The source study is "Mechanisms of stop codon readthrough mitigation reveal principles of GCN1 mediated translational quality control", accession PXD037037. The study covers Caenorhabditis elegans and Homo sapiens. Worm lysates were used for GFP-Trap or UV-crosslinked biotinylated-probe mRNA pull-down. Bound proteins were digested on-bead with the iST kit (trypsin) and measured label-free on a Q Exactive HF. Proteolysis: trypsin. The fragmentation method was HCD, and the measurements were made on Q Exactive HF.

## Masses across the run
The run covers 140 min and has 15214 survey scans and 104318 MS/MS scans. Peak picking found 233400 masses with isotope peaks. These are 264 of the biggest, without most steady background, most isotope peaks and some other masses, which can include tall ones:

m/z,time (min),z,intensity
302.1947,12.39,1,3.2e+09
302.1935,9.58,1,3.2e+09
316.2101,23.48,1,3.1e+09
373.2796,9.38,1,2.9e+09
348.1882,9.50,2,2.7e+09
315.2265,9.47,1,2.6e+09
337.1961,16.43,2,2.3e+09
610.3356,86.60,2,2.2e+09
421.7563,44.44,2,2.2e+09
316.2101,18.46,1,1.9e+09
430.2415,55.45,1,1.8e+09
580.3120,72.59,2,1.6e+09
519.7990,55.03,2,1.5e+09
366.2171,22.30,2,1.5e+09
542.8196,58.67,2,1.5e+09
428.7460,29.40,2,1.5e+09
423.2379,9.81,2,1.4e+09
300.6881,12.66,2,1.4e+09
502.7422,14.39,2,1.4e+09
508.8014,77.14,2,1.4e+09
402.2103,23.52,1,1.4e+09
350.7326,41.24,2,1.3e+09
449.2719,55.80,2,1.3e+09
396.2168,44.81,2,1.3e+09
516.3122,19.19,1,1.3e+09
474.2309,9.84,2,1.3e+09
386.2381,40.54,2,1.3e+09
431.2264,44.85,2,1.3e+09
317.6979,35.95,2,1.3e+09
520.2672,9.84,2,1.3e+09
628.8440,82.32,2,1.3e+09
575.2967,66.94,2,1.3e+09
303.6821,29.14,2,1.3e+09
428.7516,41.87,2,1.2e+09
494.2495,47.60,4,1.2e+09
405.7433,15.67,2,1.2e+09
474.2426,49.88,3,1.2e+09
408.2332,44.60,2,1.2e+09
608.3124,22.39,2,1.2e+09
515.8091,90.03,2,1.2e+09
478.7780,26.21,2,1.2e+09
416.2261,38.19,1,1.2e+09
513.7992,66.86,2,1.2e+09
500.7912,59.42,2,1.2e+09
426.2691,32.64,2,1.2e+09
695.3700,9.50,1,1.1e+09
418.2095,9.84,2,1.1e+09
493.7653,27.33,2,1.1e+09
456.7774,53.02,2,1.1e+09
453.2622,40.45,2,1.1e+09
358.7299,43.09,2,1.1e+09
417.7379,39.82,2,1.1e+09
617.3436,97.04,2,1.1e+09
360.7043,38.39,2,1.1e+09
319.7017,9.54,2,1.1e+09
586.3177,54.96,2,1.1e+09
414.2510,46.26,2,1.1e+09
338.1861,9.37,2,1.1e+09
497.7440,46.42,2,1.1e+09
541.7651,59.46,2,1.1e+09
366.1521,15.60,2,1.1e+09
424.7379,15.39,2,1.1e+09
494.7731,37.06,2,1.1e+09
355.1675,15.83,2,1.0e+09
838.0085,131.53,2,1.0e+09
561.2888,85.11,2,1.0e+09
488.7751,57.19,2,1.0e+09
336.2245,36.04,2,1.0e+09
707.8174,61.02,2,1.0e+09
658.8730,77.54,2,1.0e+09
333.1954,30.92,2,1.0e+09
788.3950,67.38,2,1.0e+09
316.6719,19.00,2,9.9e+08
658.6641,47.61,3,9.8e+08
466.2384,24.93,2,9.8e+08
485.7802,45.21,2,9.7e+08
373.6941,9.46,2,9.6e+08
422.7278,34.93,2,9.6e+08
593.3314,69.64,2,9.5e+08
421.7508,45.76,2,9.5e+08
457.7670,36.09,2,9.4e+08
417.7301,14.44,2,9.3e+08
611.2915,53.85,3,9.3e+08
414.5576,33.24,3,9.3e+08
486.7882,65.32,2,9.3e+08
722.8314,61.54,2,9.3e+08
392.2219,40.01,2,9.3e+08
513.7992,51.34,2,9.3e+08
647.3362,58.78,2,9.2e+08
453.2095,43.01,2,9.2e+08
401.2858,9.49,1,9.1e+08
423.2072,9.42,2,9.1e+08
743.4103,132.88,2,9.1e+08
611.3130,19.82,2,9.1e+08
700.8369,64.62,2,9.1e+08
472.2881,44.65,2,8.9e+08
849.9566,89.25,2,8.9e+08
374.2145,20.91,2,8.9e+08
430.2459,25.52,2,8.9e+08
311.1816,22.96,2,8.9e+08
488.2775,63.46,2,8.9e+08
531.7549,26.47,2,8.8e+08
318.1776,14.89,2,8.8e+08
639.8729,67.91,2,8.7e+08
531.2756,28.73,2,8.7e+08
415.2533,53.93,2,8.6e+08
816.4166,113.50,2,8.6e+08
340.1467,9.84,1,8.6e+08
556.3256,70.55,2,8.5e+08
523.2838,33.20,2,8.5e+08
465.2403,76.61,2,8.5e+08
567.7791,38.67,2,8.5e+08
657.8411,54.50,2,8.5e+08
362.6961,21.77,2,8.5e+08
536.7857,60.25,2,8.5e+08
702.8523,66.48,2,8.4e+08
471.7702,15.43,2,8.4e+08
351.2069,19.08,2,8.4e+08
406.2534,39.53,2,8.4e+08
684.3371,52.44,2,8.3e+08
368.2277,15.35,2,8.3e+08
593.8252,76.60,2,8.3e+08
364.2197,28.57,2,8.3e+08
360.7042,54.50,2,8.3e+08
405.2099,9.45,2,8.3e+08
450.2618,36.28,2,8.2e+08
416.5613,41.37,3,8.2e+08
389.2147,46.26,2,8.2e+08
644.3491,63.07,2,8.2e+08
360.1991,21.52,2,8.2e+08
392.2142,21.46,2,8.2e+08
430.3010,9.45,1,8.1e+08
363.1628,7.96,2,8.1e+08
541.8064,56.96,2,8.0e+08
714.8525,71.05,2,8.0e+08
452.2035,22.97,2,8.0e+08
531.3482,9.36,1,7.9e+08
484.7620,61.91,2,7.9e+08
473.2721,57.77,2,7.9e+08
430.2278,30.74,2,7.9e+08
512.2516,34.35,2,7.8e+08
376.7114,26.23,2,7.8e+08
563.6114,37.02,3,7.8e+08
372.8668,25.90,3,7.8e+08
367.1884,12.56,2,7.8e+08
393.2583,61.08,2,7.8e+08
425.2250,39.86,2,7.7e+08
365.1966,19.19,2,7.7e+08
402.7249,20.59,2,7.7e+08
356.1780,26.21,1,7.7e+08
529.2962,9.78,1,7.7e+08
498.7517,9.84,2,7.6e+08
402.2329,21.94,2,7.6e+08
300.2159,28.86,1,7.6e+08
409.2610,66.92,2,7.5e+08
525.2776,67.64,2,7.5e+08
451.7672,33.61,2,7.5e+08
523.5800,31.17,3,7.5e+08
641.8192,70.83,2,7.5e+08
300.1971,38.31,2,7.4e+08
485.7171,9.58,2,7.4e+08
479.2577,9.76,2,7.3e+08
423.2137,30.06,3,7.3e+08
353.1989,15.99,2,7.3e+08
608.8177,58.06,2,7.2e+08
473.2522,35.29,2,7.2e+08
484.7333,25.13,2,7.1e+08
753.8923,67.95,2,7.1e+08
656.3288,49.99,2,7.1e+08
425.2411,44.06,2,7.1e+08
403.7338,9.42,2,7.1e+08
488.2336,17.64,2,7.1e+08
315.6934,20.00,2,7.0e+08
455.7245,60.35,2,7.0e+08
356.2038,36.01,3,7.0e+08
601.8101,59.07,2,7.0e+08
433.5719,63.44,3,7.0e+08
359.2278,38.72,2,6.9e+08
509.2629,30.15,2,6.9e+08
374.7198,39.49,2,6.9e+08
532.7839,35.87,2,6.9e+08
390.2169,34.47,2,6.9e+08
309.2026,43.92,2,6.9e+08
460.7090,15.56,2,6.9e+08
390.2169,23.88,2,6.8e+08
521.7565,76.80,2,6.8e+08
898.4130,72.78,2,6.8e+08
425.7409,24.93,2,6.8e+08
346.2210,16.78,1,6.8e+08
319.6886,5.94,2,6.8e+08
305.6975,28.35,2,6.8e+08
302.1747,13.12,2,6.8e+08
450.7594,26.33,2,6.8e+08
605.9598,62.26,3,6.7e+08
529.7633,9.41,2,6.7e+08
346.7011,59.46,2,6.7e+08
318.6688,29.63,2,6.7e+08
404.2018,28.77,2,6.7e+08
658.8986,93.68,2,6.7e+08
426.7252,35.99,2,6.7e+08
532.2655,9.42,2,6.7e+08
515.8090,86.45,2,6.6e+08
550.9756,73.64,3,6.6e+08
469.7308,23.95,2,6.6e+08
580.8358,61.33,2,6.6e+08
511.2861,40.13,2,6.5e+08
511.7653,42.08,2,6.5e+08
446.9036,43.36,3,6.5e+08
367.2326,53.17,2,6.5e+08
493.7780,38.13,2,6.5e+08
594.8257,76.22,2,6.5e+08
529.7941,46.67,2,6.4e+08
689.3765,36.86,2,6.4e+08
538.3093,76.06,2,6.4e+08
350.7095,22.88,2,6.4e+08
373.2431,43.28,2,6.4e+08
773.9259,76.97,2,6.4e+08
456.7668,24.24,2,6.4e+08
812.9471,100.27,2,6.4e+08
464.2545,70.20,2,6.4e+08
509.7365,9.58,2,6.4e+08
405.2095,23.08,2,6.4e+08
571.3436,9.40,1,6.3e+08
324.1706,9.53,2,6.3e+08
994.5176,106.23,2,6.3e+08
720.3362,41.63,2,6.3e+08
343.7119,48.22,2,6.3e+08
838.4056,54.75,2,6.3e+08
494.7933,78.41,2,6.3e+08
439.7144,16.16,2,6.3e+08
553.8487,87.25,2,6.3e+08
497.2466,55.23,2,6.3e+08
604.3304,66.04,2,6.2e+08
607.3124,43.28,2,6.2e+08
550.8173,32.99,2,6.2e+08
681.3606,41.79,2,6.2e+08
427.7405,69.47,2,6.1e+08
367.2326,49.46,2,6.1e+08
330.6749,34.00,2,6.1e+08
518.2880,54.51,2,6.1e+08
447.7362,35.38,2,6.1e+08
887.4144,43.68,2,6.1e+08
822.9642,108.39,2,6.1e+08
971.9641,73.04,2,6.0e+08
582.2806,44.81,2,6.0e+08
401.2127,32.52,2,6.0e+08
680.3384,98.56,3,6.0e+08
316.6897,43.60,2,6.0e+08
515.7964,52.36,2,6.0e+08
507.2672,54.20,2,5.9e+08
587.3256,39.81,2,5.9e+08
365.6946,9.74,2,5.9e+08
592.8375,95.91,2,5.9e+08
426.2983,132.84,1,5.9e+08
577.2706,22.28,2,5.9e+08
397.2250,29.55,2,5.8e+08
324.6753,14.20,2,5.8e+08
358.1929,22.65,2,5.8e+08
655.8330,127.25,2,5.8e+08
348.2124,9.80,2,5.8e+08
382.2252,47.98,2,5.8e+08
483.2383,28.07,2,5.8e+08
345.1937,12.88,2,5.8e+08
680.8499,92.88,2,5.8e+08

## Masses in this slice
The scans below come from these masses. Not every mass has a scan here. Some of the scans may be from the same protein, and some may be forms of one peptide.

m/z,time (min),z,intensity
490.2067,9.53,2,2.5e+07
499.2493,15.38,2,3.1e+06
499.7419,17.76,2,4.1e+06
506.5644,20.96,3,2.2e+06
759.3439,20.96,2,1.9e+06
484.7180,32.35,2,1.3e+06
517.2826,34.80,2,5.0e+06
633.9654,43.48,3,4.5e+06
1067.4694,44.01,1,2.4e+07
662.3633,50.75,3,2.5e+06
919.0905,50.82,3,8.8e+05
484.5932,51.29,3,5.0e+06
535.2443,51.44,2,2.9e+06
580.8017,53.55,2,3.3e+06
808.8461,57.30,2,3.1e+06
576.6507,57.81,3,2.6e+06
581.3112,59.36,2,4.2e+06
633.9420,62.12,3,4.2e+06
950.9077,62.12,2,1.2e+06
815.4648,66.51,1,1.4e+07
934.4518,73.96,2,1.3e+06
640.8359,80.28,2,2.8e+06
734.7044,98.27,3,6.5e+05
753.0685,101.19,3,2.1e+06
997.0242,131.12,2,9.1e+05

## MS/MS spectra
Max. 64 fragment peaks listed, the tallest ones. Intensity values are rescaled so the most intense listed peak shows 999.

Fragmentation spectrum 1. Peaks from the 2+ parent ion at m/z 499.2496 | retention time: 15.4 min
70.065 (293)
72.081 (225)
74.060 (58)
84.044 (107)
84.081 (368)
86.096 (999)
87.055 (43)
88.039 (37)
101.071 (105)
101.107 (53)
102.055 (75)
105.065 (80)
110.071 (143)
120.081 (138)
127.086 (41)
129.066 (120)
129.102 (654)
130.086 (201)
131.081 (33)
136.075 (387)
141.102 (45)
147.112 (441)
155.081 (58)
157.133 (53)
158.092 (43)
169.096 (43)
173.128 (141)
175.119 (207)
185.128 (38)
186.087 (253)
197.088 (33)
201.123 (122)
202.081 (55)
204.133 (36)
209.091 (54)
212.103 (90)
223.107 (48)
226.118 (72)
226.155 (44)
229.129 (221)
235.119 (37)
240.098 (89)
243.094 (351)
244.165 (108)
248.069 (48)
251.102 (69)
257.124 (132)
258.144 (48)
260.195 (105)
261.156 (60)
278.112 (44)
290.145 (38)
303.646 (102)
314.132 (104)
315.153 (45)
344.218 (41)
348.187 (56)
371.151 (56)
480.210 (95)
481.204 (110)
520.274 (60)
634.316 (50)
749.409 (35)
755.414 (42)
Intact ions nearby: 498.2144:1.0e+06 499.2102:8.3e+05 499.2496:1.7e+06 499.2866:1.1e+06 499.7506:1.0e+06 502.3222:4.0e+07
Assignment: LSYNTASNK - 99%
Peak assignments: immonium T (74.06); immonium K-NH3 (84.08); immonium L/I (86.10); immonium N (87.06); immonium K (101.11); y1-H2O (129.10); y1-NH3 (130.09); immonium Y (136.08); y1 (147.11); a2 (173.13); b2 (201.12); y2 (261.16); y3 (348.19); y5 (520.27); y6 (634.32)

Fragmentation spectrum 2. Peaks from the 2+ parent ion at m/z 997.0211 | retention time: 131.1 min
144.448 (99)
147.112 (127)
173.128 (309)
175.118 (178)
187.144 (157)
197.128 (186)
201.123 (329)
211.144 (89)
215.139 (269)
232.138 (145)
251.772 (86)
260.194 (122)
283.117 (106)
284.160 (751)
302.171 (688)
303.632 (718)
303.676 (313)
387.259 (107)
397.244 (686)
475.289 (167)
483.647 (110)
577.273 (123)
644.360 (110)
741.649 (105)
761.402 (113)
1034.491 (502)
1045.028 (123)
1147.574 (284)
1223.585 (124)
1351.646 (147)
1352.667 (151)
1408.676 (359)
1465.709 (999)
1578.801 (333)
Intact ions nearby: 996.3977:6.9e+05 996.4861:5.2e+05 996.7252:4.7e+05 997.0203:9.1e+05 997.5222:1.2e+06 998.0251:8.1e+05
Assignment: no reliable match

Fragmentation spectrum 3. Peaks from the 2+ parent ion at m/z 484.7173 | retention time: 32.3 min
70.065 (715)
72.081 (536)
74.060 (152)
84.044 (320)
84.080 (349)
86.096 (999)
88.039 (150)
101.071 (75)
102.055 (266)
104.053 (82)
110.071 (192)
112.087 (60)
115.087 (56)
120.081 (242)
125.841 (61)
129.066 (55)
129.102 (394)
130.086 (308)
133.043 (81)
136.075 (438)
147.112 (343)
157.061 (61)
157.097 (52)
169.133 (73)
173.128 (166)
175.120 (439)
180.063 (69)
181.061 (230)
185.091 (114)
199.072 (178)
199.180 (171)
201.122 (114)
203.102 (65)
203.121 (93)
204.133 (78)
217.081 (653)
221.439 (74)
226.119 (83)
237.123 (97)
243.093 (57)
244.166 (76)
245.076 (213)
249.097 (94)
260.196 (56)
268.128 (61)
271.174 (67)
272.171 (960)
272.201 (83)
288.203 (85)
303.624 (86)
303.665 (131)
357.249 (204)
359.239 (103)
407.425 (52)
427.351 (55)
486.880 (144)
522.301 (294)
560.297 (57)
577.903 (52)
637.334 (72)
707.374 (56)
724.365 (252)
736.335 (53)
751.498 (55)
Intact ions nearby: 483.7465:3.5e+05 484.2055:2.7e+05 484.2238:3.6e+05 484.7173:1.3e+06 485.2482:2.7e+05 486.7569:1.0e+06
Assignment: DESDYALR - 99%
Peak assignments: immonium E-H2O (84.04); immonium L/I (86.10); a1 (88.04); immonium E (102.06); immonium R-NH3 (112.09); immonium Y (136.08); y1 (175.12); a2 (217.08); b2 (245.08); y2-NH3 (271.17); y2 (288.20); y3 (359.24); y4 (522.30); y5 (637.33); y6 (724.37)

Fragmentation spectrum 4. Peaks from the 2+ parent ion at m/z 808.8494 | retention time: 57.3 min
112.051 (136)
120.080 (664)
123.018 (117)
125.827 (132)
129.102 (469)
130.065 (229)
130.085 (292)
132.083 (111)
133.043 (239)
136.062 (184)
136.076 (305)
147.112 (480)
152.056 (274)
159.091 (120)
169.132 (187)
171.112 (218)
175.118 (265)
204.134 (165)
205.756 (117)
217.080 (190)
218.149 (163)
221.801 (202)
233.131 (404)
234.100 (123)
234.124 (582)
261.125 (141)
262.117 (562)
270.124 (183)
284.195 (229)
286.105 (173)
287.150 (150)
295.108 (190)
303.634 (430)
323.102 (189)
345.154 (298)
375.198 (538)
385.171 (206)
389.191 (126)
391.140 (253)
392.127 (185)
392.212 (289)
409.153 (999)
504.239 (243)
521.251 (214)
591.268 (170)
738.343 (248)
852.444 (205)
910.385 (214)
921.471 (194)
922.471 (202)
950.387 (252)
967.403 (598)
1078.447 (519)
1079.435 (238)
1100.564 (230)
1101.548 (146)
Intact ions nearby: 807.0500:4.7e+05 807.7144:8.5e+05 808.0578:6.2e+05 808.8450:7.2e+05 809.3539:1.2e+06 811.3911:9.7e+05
Assignment: NFM[Oxidation]IQGGDFSEGNGK - 99%
Peak assignments: immonium F (120.08); y1-H2O (129.10); y1-NH3 (130.09); y1 (147.11); y2 (204.13); internal SE (217.08); internal M[Oxidation]I-CO (233.13); a2 (234.12); internal M[Oxidation]I (261.13); b2 (262.12); internal FM[Oxidation] (295.11); b3-CH4SO (345.15); y4 (375.20); b3-H2O (391.14); b3-NH3 (392.13); b3 (409.15); y5 (504.24); y6 (591.27); y7 (738.34); y9 (910.39); y10-NH3 (950.39); y10 (967.40); y11-NH3 (1078.45)

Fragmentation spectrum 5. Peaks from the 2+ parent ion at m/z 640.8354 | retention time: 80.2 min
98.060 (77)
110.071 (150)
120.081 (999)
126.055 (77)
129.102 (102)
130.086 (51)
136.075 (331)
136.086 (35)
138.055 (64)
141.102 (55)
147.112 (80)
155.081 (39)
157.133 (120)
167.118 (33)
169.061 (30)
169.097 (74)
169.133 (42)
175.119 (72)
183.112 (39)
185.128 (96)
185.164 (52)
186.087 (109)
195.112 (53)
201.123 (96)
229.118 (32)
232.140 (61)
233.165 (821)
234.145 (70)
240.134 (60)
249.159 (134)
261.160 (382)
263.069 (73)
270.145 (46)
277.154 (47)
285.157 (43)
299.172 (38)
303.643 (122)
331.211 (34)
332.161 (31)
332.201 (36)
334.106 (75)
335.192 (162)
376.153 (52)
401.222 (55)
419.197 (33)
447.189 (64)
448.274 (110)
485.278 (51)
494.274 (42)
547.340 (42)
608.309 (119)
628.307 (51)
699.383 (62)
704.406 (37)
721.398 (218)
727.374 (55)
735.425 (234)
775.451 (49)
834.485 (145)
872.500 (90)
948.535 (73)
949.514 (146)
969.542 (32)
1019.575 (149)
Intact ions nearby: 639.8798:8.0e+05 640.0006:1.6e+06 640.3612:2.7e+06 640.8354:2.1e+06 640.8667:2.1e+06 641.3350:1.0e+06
Assignment: IAM[Oxidation]DILNYVGR - 99%
Peak assignments: immonium Y (136.08); a2 (157.13); b2-H2O (167.12); y1 (175.12); b2 (185.13); y2 (232.14); y3 (331.21); b3 (332.16); internal AM[Oxidation]D (334.11); internal M[Oxidation]DI (376.15); a4 (419.20); b4 (447.19); y4 (494.27); y5 (608.31); y6 (721.40); y7 (834.49); y8 (949.51)
Probable second peptide in the scan: FLANVSTVLTSK, 2+, precursor 640.36. Ions: y1 (147.11); y2 (234.15); b2 (261.16); y3 (335.19); y4 (448.27); y7 (735.43); y9 (948.54); y10 (1019.58)

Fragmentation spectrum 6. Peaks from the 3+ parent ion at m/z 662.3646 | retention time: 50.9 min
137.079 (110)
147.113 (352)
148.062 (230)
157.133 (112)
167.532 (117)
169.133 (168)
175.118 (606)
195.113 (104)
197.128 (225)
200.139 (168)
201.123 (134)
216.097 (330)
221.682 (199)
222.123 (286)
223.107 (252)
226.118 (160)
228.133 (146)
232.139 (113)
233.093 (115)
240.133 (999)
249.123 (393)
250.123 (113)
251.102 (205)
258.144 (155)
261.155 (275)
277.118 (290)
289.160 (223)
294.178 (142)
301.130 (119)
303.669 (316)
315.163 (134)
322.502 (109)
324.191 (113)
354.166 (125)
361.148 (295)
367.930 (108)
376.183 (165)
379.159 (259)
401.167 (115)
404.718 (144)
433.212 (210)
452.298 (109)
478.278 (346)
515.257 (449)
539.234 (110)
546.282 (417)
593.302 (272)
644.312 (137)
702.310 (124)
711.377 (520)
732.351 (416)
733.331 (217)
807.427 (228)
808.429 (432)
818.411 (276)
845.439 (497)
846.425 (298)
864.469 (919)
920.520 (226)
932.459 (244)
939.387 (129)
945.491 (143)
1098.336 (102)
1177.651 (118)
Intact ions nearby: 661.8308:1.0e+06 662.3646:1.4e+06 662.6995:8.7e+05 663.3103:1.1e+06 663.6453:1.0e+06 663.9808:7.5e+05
Assignment: EKPVVRPEEIPPVPENR - 90%
Peak assignments: y1 (175.12); b2-H2O (240.13); y4-H2O 2+ (249.12); b2 (258.14); y2 (289.16); internal PPV (294.18); y7 2+ (404.72); internal PVVR (452.30); y4 (515.26); y6 (711.38); y14-NH3 2+ (807.43); y7 (808.43); y15 2+ (864.47); b10 (1177.65)

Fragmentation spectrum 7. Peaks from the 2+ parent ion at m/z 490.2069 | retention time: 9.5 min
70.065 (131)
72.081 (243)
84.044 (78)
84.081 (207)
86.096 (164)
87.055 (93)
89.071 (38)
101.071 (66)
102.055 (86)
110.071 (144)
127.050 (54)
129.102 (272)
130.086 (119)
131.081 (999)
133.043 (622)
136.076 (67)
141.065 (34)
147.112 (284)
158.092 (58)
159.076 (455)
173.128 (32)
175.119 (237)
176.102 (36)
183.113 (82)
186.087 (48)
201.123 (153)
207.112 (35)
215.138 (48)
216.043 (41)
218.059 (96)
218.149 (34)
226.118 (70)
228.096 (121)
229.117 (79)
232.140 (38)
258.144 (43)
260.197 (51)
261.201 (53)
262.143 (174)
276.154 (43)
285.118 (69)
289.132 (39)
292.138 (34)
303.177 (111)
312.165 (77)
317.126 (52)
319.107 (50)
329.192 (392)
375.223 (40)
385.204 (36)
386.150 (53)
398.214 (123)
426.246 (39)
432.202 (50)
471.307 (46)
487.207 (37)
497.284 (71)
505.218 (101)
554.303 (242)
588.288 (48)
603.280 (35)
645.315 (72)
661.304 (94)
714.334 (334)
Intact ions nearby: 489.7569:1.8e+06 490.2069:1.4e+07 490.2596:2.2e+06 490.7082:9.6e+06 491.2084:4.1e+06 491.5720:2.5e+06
Assignment: no peptide assigned

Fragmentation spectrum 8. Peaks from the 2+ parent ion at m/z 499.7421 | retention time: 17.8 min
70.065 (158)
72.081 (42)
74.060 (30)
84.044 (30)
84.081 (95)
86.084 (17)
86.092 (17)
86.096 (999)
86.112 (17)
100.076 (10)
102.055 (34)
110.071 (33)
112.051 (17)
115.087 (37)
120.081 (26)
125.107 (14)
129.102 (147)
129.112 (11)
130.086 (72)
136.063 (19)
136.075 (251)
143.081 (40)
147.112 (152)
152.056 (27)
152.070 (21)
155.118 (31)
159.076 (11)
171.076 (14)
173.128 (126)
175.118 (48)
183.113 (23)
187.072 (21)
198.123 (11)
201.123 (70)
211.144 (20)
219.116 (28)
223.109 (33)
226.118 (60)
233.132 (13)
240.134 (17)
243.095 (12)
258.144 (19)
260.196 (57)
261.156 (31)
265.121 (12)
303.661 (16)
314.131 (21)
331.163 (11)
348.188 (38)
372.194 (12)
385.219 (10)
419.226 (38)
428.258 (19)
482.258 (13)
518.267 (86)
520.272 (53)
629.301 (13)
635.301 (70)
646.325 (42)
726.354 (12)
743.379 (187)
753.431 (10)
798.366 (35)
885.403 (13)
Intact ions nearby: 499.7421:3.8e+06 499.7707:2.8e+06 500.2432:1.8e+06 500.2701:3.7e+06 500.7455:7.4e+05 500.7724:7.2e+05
Against scan 1, the neutral mass is about 0.99 Da heavier. Recurring here: scan 1's b2, y1, y2, y3 and y5. Moved by the same mass: that scan's y6 to 635.30.
Assignment: LSYN[Deamidated]TASNK - 99%
Peak assignments: immonium T (74.06); immonium K-NH3 (84.08); immonium L/I (86.10); y1-H2O (129.10); y1-NH3 (130.09); immonium Y (136.08); y1 (147.11); internal AS (159.08); a2 (173.13); b2-H2O (183.11); b2 (201.12); y2 (261.16); y3-NH3 (331.16); y3 (348.19); y4 (419.23); y5 (520.27); y6 (635.30); y7 (798.37); y8 (885.40)

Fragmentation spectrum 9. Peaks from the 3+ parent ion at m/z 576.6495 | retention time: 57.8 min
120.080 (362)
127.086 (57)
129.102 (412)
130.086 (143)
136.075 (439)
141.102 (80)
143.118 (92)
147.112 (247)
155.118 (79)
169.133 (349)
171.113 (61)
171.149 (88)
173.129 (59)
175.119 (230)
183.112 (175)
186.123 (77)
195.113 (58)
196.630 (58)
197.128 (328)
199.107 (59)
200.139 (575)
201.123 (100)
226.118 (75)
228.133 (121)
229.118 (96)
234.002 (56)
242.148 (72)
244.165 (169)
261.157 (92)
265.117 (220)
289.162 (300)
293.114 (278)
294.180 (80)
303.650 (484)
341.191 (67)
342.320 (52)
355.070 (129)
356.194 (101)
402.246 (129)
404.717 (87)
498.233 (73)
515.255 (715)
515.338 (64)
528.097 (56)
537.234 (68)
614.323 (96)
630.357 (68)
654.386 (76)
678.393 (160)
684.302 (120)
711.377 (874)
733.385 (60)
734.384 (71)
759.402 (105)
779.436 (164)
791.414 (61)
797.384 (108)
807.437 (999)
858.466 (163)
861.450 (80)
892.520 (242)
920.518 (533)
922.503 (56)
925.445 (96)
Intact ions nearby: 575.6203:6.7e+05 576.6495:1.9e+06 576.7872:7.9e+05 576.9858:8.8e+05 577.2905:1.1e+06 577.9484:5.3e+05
Against scan 6, the neutral mass is about 257.15 Da lighter. Shared peaks include scan 6's y1, y2, y4, y6 and y7 2+. Shifted by that mass: that scan's b10 to 920.52 (b8 here).
Assignment: PVVRPEEIPPVPENR - 99%
Peak assignments: a2 (169.13); y1 (175.12); internal PP (195.11); b2 (197.13); y2 (289.16); internal PPV (294.18); y6 2+ (356.19); y7 2+ (404.72); y4-NH3 (498.23); y4 (515.26); y5 (614.32); b6 (678.39); y6 (711.38); a7 (779.44); y7-NH3 (791.41); b7 (807.44); a8 (892.52); b8 (920.52)

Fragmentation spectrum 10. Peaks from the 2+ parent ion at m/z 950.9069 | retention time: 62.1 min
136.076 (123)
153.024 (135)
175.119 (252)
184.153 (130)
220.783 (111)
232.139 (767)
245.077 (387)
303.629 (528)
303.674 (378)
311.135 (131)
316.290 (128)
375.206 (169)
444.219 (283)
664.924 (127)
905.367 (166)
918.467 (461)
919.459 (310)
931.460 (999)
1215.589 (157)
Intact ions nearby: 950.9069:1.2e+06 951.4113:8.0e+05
Assignment: FTC[Carbamidomethyl]EM[Oxidation]FHPNIYPDGR as its M+1 isotope - 90%
Peak assignments: immonium Y (136.08); y1 (175.12); y2 (232.14); y4 (444.22); y8 (931.46); y10 (1215.59)

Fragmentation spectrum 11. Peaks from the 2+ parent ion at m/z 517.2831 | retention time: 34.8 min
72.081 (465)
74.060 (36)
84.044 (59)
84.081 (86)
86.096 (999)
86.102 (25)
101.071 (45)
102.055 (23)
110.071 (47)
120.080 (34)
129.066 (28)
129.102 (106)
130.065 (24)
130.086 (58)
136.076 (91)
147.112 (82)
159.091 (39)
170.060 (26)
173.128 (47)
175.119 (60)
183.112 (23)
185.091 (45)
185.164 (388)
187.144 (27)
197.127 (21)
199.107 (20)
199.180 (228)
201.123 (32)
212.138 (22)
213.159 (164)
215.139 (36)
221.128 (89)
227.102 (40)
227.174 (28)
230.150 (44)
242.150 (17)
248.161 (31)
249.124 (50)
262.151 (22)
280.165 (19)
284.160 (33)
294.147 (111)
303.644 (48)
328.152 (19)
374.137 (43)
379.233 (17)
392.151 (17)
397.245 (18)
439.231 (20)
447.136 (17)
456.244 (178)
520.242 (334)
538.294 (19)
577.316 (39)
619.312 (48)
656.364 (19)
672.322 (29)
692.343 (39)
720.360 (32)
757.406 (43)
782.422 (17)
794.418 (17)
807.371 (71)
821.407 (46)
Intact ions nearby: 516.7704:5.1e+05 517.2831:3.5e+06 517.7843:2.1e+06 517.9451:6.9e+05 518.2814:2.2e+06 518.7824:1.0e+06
Assignment: VLTTVPEM[Oxidation]K - 99%
Peak assignments: immonium V (72.08); immonium T (74.06); immonium E-H2O (84.04); immonium K-NH3 (84.08); immonium L/I (86.10); immonium E (102.06); y1-H2O (129.10); y1-NH3 (130.09); y1 (147.11); internal TV-CO (173.13); internal TV-H2O (183.11); a2 (185.16); internal LT-CO (187.14); internal VP (197.13); internal PE-CO (199.11); internal TV (201.12); b2 (213.16); internal LT (215.14); internal PE (227.10); y2-CH4SO (230.15); y2 (294.15); internal PEM[Oxidation] (374.14); b4-H2O (397.25); y4-CH4SO (456.24); y4 (520.24); y5 (619.31); y6-CH4SO (656.36); y6 (720.36); y7-CH4SO (757.41); y7 (821.41)

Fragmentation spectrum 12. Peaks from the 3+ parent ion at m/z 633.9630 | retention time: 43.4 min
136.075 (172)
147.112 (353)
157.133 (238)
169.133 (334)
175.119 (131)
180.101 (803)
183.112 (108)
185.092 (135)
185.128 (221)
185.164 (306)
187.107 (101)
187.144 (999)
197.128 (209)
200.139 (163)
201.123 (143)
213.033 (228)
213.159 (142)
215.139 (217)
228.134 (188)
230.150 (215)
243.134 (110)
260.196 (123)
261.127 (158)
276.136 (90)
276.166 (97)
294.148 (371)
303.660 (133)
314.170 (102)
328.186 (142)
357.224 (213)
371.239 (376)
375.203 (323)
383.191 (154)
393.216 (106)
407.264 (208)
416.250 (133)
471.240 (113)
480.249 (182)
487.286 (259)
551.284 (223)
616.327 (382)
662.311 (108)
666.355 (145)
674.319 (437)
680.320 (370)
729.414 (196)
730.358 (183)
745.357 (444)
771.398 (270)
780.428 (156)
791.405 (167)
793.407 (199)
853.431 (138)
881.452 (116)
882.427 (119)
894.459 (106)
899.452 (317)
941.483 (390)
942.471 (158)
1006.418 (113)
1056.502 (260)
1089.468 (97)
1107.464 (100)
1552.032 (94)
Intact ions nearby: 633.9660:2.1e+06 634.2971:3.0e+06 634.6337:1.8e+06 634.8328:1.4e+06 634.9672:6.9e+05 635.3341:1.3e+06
Assignment: TIRPMDM[Dioxidation]ETIEASVM[Oxidation]K - 50%; or TIRPM[Dioxidation]DMETIEASVM[Oxidation]K - 35%
The site of the modification is ambiguous.
Peak assignments (top candidate): y1 (147.11); a2 (187.14); b2-H2O (197.13); b2 (215.14); y2-CH4SO (230.15); y2-H2O (276.14); y2 (294.15); internal IEA (314.17); b3 (371.24); y3-H2O (375.20); y3 (393.22); y4-CH4SO (416.25); y4 (480.25); y5-CH4SO (487.29); y5 (551.28); y6-CH4SO (616.33); y6-H2O (662.31); y6 (680.32); y7-CH4SO (729.41); y7 (793.41); y8 (894.46); b9-H2O (1089.47)

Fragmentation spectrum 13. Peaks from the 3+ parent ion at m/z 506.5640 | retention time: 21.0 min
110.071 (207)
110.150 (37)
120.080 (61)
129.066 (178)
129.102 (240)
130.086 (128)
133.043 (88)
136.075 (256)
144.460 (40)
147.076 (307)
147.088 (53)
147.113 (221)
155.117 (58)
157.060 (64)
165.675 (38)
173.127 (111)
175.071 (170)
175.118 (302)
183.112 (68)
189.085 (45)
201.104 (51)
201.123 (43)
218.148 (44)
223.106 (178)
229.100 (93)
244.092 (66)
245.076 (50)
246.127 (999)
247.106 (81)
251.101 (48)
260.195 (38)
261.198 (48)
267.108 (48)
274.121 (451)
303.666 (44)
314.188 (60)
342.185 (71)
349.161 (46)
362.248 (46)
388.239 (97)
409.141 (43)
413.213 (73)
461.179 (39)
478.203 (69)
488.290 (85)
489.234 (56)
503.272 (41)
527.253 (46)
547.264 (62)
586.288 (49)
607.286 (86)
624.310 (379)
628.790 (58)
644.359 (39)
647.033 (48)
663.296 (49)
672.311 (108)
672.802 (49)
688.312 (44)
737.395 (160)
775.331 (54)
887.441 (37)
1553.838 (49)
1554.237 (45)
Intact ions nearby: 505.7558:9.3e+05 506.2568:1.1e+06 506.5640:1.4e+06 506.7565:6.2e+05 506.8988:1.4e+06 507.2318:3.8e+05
Assignment: SSSYTSISSDDGRR - 90%
Peak assignments: immonium Y (136.08); a2 (147.08); b2-H2O (157.06); b2 (175.07); y1 (175.12); b3-H2O (244.09); y2-NH3 (314.19); y3 (388.24); y4 (503.27); y10 2+ (547.26); y11 2+ (628.79); y12 2+ (672.31); y7-NH3 (775.33); y8-H2O (887.44)

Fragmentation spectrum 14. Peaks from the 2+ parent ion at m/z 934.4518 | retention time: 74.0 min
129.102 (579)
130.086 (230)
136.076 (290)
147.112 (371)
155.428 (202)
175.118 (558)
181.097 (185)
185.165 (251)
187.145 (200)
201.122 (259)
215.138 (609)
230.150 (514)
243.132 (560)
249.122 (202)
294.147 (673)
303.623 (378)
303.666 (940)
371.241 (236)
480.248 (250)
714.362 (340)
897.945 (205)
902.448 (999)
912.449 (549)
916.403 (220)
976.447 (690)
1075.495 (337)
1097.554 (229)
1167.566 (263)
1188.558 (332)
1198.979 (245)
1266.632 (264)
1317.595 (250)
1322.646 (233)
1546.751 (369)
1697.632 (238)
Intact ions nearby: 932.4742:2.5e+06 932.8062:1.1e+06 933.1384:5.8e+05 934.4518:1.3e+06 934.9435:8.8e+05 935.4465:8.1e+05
Assignment: TIRPMDMETIEASVM[Oxidation]K - 99%
Peak assignments: y1-H2O (129.10); y1-NH3 (130.09); y1 (147.11); a2 (187.15); b2 (215.14); y2-CH4SO (230.15); y2 (294.15); b3 (371.24); y4 (480.25); b6 (714.36); precursor-CH4SO 2+ (902.45); b9 (1075.50); b10 (1188.56); b11 (1317.60)

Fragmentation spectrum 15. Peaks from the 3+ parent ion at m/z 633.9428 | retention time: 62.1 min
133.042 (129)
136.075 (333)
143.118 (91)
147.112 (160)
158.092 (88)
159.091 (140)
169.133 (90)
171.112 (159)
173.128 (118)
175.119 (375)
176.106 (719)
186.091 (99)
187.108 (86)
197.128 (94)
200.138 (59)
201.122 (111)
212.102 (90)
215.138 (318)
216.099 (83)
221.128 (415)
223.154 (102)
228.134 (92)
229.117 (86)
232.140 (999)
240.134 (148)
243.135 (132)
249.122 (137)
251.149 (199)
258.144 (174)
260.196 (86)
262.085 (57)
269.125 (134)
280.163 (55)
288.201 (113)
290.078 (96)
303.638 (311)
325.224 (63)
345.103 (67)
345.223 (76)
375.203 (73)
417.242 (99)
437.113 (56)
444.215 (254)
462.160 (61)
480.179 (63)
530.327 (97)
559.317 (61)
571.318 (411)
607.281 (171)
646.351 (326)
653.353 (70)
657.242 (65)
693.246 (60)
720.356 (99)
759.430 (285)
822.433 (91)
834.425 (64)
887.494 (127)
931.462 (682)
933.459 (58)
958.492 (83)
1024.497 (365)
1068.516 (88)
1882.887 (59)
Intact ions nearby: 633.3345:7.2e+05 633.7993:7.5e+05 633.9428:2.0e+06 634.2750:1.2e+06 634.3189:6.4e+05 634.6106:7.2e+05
Assignment: FTC[Carbamidomethyl]EM[Oxidation]FHPNIYPDGR - 99%
Peak assignments: immonium C(cam) (133.04); immonium Y (136.08); y1-NH3 (158.09); y1 (175.12); a2 (221.13); y2 (232.14); b2 (249.12); internal C[Carbamidomethyl]EM[Oxidation] (437.11); y4 (444.22); y5 (607.28); y6 (720.36); y8 (931.46); y9 (1068.52)

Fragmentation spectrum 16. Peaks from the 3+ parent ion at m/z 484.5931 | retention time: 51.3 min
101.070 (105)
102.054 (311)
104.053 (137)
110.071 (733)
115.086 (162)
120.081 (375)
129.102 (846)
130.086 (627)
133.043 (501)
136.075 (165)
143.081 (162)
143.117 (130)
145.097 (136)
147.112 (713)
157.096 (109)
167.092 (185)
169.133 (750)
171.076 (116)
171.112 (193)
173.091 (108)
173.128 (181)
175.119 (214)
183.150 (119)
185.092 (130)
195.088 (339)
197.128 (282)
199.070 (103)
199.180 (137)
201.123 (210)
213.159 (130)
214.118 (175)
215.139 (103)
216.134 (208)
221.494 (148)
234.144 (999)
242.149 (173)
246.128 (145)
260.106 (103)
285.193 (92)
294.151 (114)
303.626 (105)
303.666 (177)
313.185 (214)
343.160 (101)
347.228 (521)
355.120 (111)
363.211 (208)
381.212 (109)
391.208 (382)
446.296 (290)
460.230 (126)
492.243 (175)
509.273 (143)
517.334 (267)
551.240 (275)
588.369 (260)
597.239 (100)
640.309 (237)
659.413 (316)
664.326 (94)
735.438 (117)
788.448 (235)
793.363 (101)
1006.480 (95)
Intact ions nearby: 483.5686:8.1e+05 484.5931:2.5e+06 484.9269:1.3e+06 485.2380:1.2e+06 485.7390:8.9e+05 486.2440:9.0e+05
Assignment: PVGHC[Carbamidomethyl]LEAAAVLSK - 99%
Peak assignments: immonium E (102.05); immonium H (110.07); internal AA-CO (115.09); y1-H2O (129.10); y1-NH3 (130.09); immonium C(cam) (133.04); internal AA (143.08); internal AV-CO (143.12); y1 (147.11); internal VG (157.10); internal GH-CO (167.09); a2 (169.13); internal AV (171.11); internal LS-CO (173.13); internal GH (195.09); b2 (197.13); internal LS (201.12); internal VL (213.16); internal AAA (214.12); y4-NH3 2+ (215.14); y2-H2O (216.13); y2 (234.14); internal AAV (242.15); internal AAAV (313.19); internal EAAA (343.16); y3 (347.23); internal GHC[Carbamidomethyl] (355.12); a4 (363.21); b4 (391.21); y4 (446.30); y5 (517.33); b5 (551.24); y6 (588.37); y7 (659.41); b6 (664.33); y8 (788.45); b7 (793.36); b10 (1006.48)

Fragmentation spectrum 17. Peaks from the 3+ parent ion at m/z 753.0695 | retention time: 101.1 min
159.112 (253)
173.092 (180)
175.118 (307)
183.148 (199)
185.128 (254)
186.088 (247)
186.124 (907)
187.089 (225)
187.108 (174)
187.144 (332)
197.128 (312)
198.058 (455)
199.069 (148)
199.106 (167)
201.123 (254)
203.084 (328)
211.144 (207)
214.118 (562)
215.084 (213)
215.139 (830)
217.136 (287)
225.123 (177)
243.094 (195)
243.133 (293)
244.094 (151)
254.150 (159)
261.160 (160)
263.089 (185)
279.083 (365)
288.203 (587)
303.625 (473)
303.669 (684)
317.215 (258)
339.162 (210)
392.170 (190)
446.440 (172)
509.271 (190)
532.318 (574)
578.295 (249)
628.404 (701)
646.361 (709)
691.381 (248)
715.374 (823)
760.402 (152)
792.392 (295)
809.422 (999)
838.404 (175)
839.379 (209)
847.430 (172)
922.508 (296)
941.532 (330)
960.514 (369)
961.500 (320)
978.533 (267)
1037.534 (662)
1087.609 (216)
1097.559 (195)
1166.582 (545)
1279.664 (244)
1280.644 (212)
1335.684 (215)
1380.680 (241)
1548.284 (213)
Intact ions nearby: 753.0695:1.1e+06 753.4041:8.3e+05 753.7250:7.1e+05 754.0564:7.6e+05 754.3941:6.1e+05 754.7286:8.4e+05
Assignment: NVVHQLSVTLEDLYNGATRK - 99%
Peak assignments: a2 (186.12); b2 (214.12); y5 (532.32); y6 (646.36); b6 (691.38); b7-H2O (760.40); y7-NH3 (792.39); y7 (809.42); y8 (922.51); b9-H2O (960.51); b9-NH3 (961.50); b9 (978.53); y9 (1037.53); y10 (1166.58); y11 (1279.66); b12 (1335.68)

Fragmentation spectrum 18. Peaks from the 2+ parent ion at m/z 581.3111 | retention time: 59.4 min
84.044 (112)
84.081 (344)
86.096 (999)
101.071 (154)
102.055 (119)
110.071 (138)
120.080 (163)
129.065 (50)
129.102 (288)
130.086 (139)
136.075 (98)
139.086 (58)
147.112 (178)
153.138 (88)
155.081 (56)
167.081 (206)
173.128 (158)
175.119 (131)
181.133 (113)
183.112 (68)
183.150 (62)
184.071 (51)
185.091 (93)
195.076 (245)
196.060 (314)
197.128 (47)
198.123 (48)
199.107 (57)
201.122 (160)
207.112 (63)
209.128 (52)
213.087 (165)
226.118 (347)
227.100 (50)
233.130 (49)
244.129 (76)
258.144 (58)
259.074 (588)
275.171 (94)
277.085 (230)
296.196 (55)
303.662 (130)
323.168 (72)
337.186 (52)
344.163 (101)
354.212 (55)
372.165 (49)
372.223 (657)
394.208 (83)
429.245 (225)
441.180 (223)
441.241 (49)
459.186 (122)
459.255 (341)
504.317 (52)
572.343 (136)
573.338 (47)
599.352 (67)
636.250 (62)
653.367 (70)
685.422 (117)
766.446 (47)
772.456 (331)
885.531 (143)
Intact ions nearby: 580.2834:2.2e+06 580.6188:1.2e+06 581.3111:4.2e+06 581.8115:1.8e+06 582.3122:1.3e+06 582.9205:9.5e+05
Assignment: EM[Oxidation]ISLLSPQK - 99%
Peak assignments: immonium E-H2O (84.04); immonium K-NH3 (84.08); immonium L/I (86.10); immonium Q (101.07); a1 (102.06); y1-H2O (129.10); y1-NH3 (130.09); y1 (147.11); internal SP-H2O (167.08); internal IS-CO (173.13); internal IS-H2O (183.11); internal SP (185.09); internal PQ-CO (198.12); internal IS (201.12); b2-CH4SO (213.09); internal PQ (226.12); y2-NH3 (258.14); b2-H2O (259.07); y2 (275.17); b2 (277.09); y3-H2O (354.21); y3 (372.22); y4-H2O (441.24); b4-H2O (459.19); y4 (459.26); y5 (572.34); y6 (685.42); y7 (772.46); y8 (885.53)

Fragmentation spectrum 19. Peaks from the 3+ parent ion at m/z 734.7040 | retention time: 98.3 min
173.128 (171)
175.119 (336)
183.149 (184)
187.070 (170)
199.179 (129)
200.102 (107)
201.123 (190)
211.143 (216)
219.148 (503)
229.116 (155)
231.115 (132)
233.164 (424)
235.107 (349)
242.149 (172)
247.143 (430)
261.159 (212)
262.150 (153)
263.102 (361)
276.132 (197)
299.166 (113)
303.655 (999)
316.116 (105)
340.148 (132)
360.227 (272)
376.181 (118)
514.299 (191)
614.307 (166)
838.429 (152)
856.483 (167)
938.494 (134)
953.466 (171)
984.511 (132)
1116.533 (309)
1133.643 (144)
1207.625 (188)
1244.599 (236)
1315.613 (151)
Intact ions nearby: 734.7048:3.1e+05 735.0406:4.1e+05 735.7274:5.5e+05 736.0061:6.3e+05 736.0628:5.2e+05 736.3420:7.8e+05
Assignment: VFLLGEEVAQYDGAYK[Carboxymethyl]VSR - 70%
Peak assignments: y1 (175.12); a2 (219.15); b2 (247.14); y2 (262.15); internal GEE (316.12); b3 (360.23); y7 (838.43); y8 (953.47); y9 (1116.53); y10 (1244.60); y11 (1315.61)

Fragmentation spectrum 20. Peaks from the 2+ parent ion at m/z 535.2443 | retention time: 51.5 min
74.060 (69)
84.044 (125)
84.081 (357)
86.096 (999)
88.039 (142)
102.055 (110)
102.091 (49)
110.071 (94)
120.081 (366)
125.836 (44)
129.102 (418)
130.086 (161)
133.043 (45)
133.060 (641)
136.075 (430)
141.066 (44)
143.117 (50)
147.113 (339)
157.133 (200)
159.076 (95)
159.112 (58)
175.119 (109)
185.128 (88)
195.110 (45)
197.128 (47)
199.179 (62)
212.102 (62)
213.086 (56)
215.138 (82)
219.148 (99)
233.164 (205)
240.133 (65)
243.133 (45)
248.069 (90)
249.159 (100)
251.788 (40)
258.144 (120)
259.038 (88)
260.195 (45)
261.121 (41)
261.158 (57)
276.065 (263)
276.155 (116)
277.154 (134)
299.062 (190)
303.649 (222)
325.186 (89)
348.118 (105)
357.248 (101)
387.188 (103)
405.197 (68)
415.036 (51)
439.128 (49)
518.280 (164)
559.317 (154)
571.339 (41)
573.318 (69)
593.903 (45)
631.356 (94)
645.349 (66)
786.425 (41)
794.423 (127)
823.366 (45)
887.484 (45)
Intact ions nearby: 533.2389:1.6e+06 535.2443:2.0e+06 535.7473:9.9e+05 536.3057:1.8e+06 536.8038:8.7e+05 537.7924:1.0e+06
Assignment: DC[Carbamidomethyl]YLLEEK - 99%
Peak assignments: immonium E-H2O (84.04); immonium K-NH3 (84.08); immonium L/I (86.10); a1 (88.04); immonium E (102.06); y1-H2O (129.10); y1-NH3 (130.09); immonium C(cam) (133.04); immonium Y (136.08); y1 (147.11); a2 (248.07); y2-H2O (258.14); b2 (276.07); y2 (276.16); y3-H2O (387.19); y3 (405.20); b3 (439.13); y4 (518.28); y5 (631.36); y6 (794.42)

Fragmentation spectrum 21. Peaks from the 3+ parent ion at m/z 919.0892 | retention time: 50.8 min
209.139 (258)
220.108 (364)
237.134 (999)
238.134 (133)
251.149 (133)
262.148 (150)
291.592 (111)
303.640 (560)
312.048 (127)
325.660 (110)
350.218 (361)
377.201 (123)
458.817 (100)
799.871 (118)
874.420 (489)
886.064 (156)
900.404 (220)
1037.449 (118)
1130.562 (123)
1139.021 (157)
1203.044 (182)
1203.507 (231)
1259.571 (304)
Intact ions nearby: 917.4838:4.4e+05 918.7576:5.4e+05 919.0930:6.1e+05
Assignment: VHLEGFNDEDVISRQDHEQETEK as its M+1 isotope - 60%
Peak assignments: a2 (209.14); b2 (237.13); internal HL (251.15); b3 (350.22); y3 (377.20); y7 (900.40); y21 2+ (1259.57)

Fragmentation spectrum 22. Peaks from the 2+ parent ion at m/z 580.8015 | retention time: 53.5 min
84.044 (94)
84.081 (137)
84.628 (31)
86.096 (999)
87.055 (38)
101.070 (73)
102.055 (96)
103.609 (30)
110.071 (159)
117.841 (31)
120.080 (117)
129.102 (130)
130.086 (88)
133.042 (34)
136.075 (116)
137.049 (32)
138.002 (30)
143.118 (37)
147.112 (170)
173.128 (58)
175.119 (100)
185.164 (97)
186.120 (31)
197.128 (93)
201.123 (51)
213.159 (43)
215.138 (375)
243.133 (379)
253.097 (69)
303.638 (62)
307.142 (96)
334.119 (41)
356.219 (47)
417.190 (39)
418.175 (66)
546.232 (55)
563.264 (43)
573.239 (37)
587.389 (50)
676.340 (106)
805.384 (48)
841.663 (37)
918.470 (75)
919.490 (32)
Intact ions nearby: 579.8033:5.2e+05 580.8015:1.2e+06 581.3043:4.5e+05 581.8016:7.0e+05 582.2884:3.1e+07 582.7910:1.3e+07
Assignment: LELEIQQC[Carbamidomethyl]K - 99%
Peak assignments: immonium E-H2O (84.04); immonium K-NH3 (84.08); immonium L/I (86.10); immonium Q (101.07); immonium E (102.06); y1-H2O (129.10); y1-NH3 (130.09); immonium C(cam) (133.04); y1 (147.11); a2 (215.14); b2 (243.13); y2 (307.14); b3 (356.22); y3-H2O (417.19); y3-NH3 (418.18); y4-NH3 (546.23); y4 (563.26); y5 (676.34); y6 (805.38); y7 (918.47)

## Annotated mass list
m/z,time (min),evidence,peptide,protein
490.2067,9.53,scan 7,not assigned,-
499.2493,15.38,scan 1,LSYNTASNK,RPL34
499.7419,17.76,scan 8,LSYN[Deamidated]TASNK,RPL34
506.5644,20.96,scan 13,SSSYTSISSDDGRR,NKTR
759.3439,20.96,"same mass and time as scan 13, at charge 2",SSSYTSISSDDGRR,NKTR
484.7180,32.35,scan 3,DESDYALR,SPTY2D1
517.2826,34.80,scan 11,VLTTVPEM[Oxidation]K,NKTR
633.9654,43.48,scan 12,TIRPMDM[Dioxidation]ETIEASVM[Oxidation]K (site uncertain),PDHB
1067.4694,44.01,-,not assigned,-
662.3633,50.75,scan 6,EKPVVRPEEIPPVPENR,NKTR
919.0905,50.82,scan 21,VHLEGFNDEDVISRQDHEQETEK as its M+1 isotope (uncertain),"SSX2IP, if the peptide is right"
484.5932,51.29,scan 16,PVGHC[Carbamidomethyl]LEAAAVLSK,PDHB
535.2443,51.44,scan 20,DC[Carbamidomethyl]YLLEEK,SSX2IP
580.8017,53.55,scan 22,LELEIQQC[Carbamidomethyl]K,SSX2IP
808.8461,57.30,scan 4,NFM[Oxidation]IQGGDFSEGNGK,NKTR
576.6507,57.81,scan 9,PVVRPEEIPPVPENR,NKTR
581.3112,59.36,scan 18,EM[Oxidation]ISLLSPQK,SSX2IP
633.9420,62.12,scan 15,FTC[Carbamidomethyl]EM[Oxidation]FHPNIYPDGR,UBE2G2
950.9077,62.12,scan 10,FTC[Carbamidomethyl]EM[Oxidation]FHPNIYPDGR as its M+1 isotope,UBE2G2
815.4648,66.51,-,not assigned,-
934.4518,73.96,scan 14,TIRPMDMETIEASVM[Oxidation]K,PDHB
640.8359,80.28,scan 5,IAM[Oxidation]DILNYVGR,SSX2IP
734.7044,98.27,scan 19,VFLLGEEVAQYDGAYK[Carboxymethyl]VSR (uncertain),"PDHB, if the peptide is right"
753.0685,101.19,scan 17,NVVHQLSVTLEDLYNGATRK,DNAJA1
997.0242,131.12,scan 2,not assigned,-

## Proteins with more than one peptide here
- Scans 4, 6, 9, 11 and 13: 5 peptides of NK-tumor recognition protein (NKTR, P30414, Homo sapiens). These scans cover residues 70-84, 278-294, 741-754 and 1250-1258 of its 1462 residues.
- Scans 5, 18, 20 and 22: 4 peptides of Afadin- and alpha-actinin-binding protein (SSX2IP, Q9Y2D8, Homo sapiens). These scans cover residues 224-234, 287-296, 386-394 and 422-429 of its 614 residues. Scan 21 may belong here too.
- Scans 12, 14 and 16: 2 peptides of Pyruvate dehydrogenase E1 component subunit beta, mitochondrial (PDHB, P11177, Homo sapiens). These scans cover residues 245-258 and 270-285 of its 359 residues. Scan 19 may belong here too.